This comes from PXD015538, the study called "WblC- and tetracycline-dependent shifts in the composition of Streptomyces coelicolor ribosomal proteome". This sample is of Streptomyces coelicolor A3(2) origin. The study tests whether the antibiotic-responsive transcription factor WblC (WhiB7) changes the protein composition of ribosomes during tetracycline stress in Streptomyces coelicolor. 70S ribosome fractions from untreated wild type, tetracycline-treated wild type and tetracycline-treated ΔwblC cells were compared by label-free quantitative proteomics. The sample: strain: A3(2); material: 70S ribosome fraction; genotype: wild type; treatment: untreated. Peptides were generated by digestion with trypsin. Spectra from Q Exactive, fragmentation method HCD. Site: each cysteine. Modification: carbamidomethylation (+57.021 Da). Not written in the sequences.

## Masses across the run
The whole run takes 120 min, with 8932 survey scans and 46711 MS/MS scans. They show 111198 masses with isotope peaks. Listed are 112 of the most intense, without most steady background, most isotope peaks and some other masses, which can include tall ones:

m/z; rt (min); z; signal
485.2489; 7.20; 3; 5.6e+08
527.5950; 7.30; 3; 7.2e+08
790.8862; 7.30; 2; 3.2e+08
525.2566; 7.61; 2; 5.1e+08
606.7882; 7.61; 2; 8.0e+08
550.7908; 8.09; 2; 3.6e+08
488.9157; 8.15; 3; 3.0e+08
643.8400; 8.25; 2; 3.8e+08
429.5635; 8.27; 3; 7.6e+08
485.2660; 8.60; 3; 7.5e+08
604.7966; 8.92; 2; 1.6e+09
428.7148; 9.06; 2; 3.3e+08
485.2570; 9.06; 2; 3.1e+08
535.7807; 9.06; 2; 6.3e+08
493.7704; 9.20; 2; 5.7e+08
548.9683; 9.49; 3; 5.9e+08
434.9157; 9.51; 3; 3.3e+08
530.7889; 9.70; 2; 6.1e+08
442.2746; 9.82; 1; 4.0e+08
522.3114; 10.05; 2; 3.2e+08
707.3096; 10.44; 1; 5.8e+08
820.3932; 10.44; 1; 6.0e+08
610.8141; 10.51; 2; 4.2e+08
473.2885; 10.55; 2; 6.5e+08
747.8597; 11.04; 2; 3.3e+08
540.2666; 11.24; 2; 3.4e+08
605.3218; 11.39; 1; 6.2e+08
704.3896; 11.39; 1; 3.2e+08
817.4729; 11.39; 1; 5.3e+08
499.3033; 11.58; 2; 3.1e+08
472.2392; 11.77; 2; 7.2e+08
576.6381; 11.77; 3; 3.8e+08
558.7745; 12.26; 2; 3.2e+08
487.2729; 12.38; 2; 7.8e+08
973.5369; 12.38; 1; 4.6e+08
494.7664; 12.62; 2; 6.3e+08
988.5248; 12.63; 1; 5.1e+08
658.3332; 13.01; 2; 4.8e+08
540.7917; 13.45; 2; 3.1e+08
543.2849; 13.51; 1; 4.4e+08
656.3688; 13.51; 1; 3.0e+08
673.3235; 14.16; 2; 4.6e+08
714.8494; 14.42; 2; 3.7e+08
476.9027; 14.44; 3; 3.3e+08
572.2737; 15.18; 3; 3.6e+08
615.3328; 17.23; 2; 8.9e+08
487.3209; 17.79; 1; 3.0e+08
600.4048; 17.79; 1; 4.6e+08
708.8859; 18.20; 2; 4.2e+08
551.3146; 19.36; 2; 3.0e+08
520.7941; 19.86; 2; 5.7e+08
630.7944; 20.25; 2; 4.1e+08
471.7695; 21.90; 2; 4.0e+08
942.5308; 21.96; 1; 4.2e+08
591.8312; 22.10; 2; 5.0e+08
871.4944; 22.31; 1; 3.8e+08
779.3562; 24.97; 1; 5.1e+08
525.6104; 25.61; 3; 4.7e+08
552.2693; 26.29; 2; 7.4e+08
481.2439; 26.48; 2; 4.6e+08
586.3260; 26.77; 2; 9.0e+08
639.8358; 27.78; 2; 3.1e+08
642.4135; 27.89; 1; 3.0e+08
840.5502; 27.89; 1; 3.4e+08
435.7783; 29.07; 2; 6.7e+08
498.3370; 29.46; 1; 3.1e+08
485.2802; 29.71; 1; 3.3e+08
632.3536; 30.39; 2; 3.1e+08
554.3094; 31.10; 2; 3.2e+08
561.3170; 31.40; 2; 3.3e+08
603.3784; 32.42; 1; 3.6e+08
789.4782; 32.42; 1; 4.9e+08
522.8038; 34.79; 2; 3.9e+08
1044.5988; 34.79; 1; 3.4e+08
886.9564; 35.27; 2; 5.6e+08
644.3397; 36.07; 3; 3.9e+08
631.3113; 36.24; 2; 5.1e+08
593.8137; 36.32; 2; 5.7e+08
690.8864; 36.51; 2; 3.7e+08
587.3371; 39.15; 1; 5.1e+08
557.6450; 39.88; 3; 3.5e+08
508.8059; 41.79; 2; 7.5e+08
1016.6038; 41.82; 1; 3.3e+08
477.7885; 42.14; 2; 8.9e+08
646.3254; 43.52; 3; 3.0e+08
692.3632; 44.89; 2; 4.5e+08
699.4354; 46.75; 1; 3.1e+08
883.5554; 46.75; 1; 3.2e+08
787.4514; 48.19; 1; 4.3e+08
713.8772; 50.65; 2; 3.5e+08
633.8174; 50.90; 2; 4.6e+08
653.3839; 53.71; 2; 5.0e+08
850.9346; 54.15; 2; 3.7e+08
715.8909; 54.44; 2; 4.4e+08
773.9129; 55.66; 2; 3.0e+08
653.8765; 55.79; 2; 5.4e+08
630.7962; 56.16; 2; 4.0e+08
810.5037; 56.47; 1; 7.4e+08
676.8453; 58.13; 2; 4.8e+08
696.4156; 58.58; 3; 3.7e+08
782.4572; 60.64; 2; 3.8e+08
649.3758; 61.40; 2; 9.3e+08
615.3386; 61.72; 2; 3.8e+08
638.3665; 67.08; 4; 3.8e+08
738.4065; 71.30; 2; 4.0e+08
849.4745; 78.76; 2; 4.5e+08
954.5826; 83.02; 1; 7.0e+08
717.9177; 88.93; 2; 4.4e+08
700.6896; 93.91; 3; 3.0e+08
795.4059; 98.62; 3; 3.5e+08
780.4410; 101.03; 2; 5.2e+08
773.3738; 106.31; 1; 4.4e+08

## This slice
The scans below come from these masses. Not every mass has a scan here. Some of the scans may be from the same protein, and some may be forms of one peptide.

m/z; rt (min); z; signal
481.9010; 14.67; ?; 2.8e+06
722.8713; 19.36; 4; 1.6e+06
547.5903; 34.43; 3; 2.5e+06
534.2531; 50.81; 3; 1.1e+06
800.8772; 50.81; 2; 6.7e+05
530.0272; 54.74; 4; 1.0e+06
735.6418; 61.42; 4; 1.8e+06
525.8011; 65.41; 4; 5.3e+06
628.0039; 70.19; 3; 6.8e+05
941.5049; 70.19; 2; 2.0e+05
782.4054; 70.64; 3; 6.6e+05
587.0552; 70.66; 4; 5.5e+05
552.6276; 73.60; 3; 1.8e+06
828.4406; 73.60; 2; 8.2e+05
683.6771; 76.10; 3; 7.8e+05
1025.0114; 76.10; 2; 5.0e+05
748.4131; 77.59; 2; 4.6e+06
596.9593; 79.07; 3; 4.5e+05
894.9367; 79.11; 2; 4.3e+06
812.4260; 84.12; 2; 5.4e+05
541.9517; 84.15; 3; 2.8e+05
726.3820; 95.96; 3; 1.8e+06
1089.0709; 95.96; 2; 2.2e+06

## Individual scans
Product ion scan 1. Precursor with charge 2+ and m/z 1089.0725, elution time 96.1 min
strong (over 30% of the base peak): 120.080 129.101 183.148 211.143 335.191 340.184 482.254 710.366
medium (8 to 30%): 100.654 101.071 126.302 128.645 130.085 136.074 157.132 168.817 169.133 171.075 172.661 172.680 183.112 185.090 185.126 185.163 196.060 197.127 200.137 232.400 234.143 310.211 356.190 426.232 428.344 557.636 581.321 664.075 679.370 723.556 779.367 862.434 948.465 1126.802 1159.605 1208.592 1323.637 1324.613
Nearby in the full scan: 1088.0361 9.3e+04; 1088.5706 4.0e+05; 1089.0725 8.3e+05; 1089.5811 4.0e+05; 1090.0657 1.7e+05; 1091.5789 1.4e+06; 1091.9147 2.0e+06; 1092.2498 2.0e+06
Rank 1: LVPLESTLDNGDLVEVFTSK via the M+1 peak (0.90)
Protein: GTP pyrophosphokinase (relA, P52560)
Peaks accounted for: y2 (234.143), y3 (335.191), y4 (482.254), y5 (581.321), y6 (710.366), y11 (1208.592), y12 (1323.637), b3 (310.211), y1-H2O (129.101), y1-NH3 (130.085), a2 (185.163), int PLE (340.184), immonium F (120.080)

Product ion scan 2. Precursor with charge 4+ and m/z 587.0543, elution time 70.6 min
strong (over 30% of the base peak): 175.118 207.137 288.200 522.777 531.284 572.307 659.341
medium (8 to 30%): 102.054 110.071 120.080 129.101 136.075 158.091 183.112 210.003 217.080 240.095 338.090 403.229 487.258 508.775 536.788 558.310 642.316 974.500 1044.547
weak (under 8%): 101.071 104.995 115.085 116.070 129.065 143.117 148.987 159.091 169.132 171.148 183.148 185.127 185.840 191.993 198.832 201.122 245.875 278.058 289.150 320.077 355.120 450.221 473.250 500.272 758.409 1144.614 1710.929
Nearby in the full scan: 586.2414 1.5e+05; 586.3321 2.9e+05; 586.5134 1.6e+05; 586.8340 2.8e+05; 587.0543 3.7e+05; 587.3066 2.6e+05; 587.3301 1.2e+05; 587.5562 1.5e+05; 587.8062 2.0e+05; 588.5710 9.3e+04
Rank 1: APKRDEYLAVVTDEVQQDLR (0.90)
Protein: GTP pyrophosphokinase (relA, P52560)
Peaks accounted for: y1 (175.118), y2 (288.200), y3 (403.229), y4 (531.284), y5 (659.341), y6 (758.409), b8²⁺ (487.258), b9 (1044.547), b9²⁺ (522.777), b10²⁺ (572.307), y1-NH3 (158.091), y5-NH3 (642.316), int VT-H2O (183.112), int LA (185.127), int VT (201.122), int TD (217.080), immonium Q (101.071), immonium E (102.054), immonium Y (136.075)

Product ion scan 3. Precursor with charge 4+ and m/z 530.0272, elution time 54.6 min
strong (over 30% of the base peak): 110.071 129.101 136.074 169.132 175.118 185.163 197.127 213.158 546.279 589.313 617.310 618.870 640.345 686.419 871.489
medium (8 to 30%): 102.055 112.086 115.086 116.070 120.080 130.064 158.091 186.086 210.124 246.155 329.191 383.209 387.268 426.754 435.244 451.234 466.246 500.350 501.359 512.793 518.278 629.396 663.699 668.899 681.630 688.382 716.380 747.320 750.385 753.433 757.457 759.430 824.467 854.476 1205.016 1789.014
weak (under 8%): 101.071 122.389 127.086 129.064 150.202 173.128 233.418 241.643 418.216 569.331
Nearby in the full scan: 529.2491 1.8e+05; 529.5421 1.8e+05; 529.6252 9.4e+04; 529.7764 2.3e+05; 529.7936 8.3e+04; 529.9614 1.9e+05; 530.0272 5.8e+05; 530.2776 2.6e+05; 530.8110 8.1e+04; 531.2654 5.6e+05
Rank 1: VLVDTVRDCYAALGTVHAR via the M+1 peak (0.90)
Protein: GTP pyrophosphokinase (relA, P52560)
Peaks accounted for: y1 (175.118), y2 (246.155), y3 (383.209), y4²⁺ (241.643), y6 (640.345), y7 (753.433), y8 (824.467), b2 (213.158), y1-NH3 (158.091), a2 (185.163), immonium H (110.071), immonium R-NH3 (112.086), immonium Y (136.074)

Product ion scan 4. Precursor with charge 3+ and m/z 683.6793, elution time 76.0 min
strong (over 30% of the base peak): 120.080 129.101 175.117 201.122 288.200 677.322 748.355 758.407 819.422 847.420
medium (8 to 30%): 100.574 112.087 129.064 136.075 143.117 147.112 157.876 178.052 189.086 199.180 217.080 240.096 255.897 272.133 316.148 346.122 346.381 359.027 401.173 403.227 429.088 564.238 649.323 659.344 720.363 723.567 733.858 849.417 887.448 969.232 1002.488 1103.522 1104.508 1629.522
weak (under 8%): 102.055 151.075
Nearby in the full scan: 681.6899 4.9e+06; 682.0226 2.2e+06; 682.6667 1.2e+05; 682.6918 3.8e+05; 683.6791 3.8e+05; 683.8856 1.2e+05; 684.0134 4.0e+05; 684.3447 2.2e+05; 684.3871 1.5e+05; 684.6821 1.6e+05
Compared with scan 2, this peptide measures about 296.17 Da lighter. Shared peaks include that scan's y1, y2, y3, y5 and y6.
Rank 1: RDEYLAVVTDEVQQDLR (0.99)
Protein: GTP pyrophosphokinase (relA, P52560)
Peaks accounted for: y1 (175.117), y2 (288.200), y3 (403.227), y5 (659.344), y6 (758.407), y7 (887.448), y8 (1002.488), y9 (1103.522), b2 (272.133), b3 (401.173), b4 (564.238), b5 (677.322), b6 (748.355), b7 (847.420), a5 (649.323), a6 (720.363), int TD-CO (189.086), int VT (201.122), int TD (217.080), int VTD (316.148), int TDE (346.122), immonium E (102.055), immonium R-NH3 (112.087), immonium Y (136.075)

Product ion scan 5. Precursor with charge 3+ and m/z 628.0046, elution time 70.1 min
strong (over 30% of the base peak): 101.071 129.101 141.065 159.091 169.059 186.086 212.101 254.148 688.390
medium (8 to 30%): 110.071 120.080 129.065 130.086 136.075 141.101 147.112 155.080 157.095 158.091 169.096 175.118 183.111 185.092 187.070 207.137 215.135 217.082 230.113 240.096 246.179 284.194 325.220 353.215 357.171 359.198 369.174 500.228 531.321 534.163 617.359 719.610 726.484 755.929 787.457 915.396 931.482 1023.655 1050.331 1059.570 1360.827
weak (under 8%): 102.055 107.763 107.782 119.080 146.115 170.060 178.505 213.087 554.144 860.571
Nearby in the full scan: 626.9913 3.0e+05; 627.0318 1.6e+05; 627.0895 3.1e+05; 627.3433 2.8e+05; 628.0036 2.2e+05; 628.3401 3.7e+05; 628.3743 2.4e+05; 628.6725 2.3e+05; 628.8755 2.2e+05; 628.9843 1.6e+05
Rank 1: ANADPGVVVKGVEDVWVK (0.90)
Protein: GTP pyrophosphokinase (relA, P52560)
Peaks accounted for: y1 (147.112), y2 (246.179), y4 (531.321), y8 (931.482), y9 (1059.570), y14²⁺ (755.929), b2 (186.086), y1-H2O (129.101), y1-NH3 (130.086), b2-NH3 (169.059), b3-NH3 (240.096), a2 (158.091), int PGV (254.148), int PGVV (353.215), int DPGV (369.174), immonium E (102.055), immonium W (159.091)

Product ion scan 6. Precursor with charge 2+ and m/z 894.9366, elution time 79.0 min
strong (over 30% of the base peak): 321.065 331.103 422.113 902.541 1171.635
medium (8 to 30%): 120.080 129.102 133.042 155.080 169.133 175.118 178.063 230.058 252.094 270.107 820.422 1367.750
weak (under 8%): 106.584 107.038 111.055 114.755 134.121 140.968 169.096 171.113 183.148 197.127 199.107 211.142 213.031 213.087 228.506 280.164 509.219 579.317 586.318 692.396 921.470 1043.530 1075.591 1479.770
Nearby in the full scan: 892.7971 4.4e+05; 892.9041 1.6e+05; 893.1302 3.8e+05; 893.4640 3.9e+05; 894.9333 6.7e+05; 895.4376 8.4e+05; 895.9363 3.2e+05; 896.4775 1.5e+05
Rank 1: CCTPVPGDPIIGFVTR (0.90)
Protein: GTP pyrophosphokinase (relA, P52560)
Peaks accounted for: y1 (175.118), y5 (579.317), y6 (692.396), y8 (902.541), y11 (1171.635), y11²⁺ (586.318), y13 (1367.750), b2 (321.065), b3 (422.113), a1 (133.042), int PG (155.080), int PV-CO (169.133), int IG (171.113), int PI-CO (183.148), int PV (197.127), int TP (199.107), int PI (211.142), int PGD (270.107), immonium F (120.080)

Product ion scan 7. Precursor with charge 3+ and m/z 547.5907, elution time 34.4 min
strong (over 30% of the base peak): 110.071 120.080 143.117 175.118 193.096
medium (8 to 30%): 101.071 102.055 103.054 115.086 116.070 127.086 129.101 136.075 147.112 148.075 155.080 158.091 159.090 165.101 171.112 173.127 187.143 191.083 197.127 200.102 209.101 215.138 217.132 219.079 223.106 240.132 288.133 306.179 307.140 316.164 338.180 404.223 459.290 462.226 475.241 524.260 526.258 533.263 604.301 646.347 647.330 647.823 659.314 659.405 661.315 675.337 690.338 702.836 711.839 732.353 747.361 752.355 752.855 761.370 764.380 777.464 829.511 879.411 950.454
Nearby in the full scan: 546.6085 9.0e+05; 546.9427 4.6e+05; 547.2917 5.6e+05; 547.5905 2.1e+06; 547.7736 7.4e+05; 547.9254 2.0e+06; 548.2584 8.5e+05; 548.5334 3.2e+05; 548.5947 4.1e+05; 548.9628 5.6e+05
Rank 1: none found

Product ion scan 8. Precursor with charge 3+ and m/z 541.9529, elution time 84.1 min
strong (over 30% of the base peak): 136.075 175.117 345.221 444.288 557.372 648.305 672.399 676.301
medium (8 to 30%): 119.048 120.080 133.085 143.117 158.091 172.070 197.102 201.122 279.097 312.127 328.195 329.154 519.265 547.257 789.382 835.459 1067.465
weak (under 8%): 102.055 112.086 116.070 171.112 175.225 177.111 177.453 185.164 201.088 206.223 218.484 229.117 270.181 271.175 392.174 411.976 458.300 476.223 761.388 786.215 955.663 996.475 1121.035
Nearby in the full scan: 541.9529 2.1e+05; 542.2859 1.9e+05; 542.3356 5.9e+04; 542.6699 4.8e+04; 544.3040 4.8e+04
Rank 1: GRDFAEIYDLVGIR (0.99)
Protein: GTP pyrophosphokinase (relA, P52560)
Peaks accounted for: y1 (175.117), y3 (345.221), y4 (444.288), y5 (557.372), y6 (672.399), y7 (835.459), b3 (329.154), b4 (476.223), b5 (547.257), b6 (676.301), b7 (789.382), b9 (1067.465), y1-NH3 (158.091), y2-NH3 (271.175), y3-NH3 (328.195), b2-NH3 (197.102), b3-NH3 (312.127), a5 (519.265), a6 (648.305), a7 (761.388), int GI-CO (143.117), int GI (171.112), int DL-CO (201.122), int DL (229.117), int LVG (270.181), int YD (279.097), immonium E (102.055), immonium R-NH3 (112.086), immonium F (120.080), immonium Y (136.075)

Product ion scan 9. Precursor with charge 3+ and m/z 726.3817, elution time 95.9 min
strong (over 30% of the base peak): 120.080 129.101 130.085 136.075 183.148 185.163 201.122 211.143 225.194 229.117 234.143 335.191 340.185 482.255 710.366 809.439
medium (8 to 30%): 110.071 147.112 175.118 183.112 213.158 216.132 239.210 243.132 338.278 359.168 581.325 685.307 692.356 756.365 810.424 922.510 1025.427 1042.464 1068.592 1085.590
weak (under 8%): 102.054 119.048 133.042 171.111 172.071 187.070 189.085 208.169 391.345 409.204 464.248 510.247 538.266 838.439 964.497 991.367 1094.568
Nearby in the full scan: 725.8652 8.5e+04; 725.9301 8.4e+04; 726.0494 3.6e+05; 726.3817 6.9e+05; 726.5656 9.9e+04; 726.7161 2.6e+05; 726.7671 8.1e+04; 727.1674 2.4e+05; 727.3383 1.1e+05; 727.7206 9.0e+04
Rank 1: LVPLESTLDNGDLVEVFTSK via the M+1 peak (0.95)
Protein: GTP pyrophosphokinase (relA, P52560)
Peaks accounted for: y1 (147.112), y2 (234.143), y3 (335.191), y4 (482.255), y5 (581.325), y6 (710.366), y7 (809.439), y8 (922.510), y10 (1094.568), b2 (213.158), y1-H2O (129.101), y1-NH3 (130.085), y2-H2O (216.132), y4-H2O (464.248), y6-H2O (692.356), a2 (185.163), int NG (172.071), int PL-CO (183.148), int ST (189.085), int LD-CO (201.122), int PL (211.143), int LD (229.117), int LE (243.132), int PLE (340.185), immonium E (102.054), immonium F (120.080)

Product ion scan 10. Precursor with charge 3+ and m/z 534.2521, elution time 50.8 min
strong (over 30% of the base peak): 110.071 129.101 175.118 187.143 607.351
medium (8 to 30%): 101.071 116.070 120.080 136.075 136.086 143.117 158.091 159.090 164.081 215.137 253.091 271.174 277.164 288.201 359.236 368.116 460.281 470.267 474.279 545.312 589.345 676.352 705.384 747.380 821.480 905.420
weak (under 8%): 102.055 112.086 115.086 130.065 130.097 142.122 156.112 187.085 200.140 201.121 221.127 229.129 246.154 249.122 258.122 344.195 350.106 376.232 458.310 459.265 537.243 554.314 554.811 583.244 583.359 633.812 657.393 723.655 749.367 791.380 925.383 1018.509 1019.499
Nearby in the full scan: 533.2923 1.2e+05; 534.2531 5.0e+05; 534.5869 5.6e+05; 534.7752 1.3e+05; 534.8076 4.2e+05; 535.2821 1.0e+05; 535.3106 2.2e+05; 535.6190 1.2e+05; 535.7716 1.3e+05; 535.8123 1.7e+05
Rank 1: SKDDHLNDMAWLR (0.98)
Protein: GTP pyrophosphokinase (relA, P52560)
Peaks accounted for: y1 (175.118), y2 (288.201), y3 (474.279), y4 (545.312), y5 (676.352), y6 (791.380), y7 (905.420), y8 (1018.509), b5 (583.244), b8 (925.383), y1-NH3 (158.091), y2-NH3 (271.174), y3-NH3²⁺ (229.129), int DDH (368.116), immonium H (110.071), immonium R-NH3 (112.086), immonium W (159.090)

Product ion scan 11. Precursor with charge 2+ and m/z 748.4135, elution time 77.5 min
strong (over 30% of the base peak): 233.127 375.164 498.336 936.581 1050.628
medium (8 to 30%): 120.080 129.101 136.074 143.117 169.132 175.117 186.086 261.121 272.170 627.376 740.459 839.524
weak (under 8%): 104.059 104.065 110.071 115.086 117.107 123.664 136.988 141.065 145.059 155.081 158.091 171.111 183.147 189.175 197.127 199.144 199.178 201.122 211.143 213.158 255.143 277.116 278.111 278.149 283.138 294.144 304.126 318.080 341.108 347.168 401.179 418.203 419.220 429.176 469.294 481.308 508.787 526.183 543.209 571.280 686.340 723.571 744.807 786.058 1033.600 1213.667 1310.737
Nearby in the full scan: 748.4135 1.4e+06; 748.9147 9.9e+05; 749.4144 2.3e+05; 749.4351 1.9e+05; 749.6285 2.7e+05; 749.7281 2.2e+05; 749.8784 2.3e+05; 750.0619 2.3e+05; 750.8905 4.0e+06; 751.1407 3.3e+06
Rank 1: ANPYNPVLEPLLR (0.99)
Protein: GTP pyrophosphokinase (relA, P52560)
Peaks accounted for: y1 (175.117), y4 (498.336), y5 (627.376), y6 (740.459), y7 (839.524), y8 (936.581), y9 (1050.628), y11 (1310.737), b2 (186.086), b3 (283.138), y4-NH3 (481.308), y9-NH3 (1033.600), b4-NH3 (429.176), b5-NH3 (543.209), a2 (158.091), a3 (255.143), int PV-CO (169.132), int PL-CO (183.147), int PV (197.127), int PL (211.143), int VL (213.158), int PY-CO (233.127), int PY (261.121), int YN (278.111), int NPY (375.164), int PYNPV (571.280), immonium Y (136.074)

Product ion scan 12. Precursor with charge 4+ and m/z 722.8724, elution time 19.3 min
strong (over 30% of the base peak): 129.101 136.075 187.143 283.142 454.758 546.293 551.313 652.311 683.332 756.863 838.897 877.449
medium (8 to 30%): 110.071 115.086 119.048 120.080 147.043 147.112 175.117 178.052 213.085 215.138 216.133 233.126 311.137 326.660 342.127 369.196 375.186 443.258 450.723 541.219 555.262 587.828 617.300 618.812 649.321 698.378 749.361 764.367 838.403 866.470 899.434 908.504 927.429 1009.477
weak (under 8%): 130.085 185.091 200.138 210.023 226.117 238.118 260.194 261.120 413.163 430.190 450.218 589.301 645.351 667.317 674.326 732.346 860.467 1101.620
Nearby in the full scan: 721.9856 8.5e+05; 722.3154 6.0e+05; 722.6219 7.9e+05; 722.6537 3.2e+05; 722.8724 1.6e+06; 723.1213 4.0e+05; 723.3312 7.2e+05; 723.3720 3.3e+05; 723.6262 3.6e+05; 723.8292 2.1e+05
Rank 1: PDEAQPLTAAKPESASASAAKPAPSAPQAK via the M+1 peak (0.85) or DPEAQPLTAAKPESASASAAKPAPSAPQAK via the M+1 peak (0.05)
Protein: GTP pyrophosphokinase (relA, P52560)
Peaks accounted for (first sequence): y1 (147.112), y4 (443.258), y7 (698.378), y9 (866.470), y19³⁺ (589.301), b2 (213.085), b3 (342.127), b4 (413.163), b5 (541.219), y1-H2O (129.101), y1-NH3 (130.085), y2-H2O (200.138), a2 (185.091)

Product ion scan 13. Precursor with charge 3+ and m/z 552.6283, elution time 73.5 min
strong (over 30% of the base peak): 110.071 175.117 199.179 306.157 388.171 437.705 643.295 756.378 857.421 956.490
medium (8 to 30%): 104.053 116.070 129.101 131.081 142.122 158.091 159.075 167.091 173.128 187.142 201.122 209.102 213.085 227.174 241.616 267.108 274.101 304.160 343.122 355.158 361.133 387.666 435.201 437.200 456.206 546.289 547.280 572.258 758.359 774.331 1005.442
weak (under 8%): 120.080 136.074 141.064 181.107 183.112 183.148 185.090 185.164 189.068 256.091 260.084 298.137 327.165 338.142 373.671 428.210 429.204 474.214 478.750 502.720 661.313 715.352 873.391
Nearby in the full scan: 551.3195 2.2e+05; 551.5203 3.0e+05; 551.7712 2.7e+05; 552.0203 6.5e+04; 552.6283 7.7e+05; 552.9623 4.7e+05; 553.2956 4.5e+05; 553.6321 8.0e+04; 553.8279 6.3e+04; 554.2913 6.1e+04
Rank 1: ILTGDSLVTLAHEMR (0.99)
Protein: GTP pyrophosphokinase (relA, P52560)
Peaks accounted for: y1 (175.117), y2 (306.157), y3 (435.201), y4 (572.258), y5 (643.295), y6 (756.378), y7 (857.421), y8 (956.490), y8²⁺ (478.750), y13²⁺ (715.352), b2 (227.174), y1-NH3 (158.091), y3-H2O²⁺ (209.102), a2 (199.179), int TG-CO (131.081), int TG-H2O (141.064), int TG (159.075), int SL-CO (173.128), int SL-H2O (183.112), int SL (201.122), int TGD-H2O (256.091), int GDS (260.084), int HE (267.108), int TGD (274.101), int AHE (338.142), int TGDS (361.133), immonium M (104.053), immonium H (110.071)

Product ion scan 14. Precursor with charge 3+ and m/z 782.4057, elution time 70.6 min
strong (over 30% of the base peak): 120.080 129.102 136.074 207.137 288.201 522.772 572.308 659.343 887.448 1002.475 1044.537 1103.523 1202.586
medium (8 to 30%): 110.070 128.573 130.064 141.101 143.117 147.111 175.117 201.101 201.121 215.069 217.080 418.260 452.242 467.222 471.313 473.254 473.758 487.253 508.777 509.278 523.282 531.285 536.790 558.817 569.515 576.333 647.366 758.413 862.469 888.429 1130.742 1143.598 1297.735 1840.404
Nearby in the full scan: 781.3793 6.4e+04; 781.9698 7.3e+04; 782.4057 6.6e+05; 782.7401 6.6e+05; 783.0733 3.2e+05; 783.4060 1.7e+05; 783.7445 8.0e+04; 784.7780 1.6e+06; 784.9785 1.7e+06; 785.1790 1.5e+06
Same neutral mass as scan 2, at another charge and at about the same time. Recurring here: that scan's b9, b9²⁺, b10²⁺, y1, y2, y4, y5 and y6.
Rank 1: APKRDEYLAVVTDEVQQDLR (0.99)
Protein: GTP pyrophosphokinase (relA, P52560)
Peaks accounted for: y1 (175.117), y2 (288.201), y4 (531.285), y5 (659.343), y6 (758.413), y7 (887.448), y8 (1002.475), y9 (1103.523), y10 (1202.586), b8²⁺ (487.253), b9 (1044.537), b9²⁺ (522.772), b10 (1143.598), b10²⁺ (572.308), a2 (141.101), int VT (201.121), int TD (217.080), immonium Y (136.074)

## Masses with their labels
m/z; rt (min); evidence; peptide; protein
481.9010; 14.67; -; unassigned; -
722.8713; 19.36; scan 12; PDEAQPLTAAKPESASASAAKPAPSAPQAK via the M+1 peak; relA
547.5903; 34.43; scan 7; unassigned; -
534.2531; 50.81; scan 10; SKDDHLNDMAWLR; relA
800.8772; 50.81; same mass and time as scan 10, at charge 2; SKDDHLNDMAWLR; relA
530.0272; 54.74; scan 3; VLVDTVRDCYAALGTVHAR via the M+1 peak; relA
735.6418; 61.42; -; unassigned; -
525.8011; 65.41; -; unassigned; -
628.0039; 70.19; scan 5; ANADPGVVVKGVEDVWVK; relA
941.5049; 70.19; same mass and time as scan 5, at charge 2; ANADPGVVVKGVEDVWVK; relA
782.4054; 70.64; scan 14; APKRDEYLAVVTDEVQQDLR; relA
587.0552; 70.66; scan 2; APKRDEYLAVVTDEVQQDLR; relA
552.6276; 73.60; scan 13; ILTGDSLVTLAHEMR; relA
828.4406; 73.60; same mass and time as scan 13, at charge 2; ILTGDSLVTLAHEMR; relA
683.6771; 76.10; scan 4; RDEYLAVVTDEVQQDLR; relA
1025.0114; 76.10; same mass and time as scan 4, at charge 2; RDEYLAVVTDEVQQDLR; relA
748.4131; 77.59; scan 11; ANPYNPVLEPLLR; relA
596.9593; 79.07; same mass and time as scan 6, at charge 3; CCTPVPGDPIIGFVTR; relA
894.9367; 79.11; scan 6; CCTPVPGDPIIGFVTR; relA
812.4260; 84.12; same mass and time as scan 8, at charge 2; GRDFAEIYDLVGIR; relA
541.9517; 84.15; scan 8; GRDFAEIYDLVGIR; relA
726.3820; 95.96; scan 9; LVPLESTLDNGDLVEVFTSK via the M+1 peak; relA
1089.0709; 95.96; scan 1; LVPLESTLDNGDLVEVFTSK via the M+1 peak; relA

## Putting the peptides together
- Scans 1, 2, 3, 4, 5, 6, 8, 9, 10, 11, 12, 13 and 14: 11 peptides of GTP pyrophosphokinase (relA, P52560). These scans cover residues 2-31, 98-110, 308-327, 353-385, 465-477, 547-566, 623-637, 692-709 and 713-728 of its 847 residues.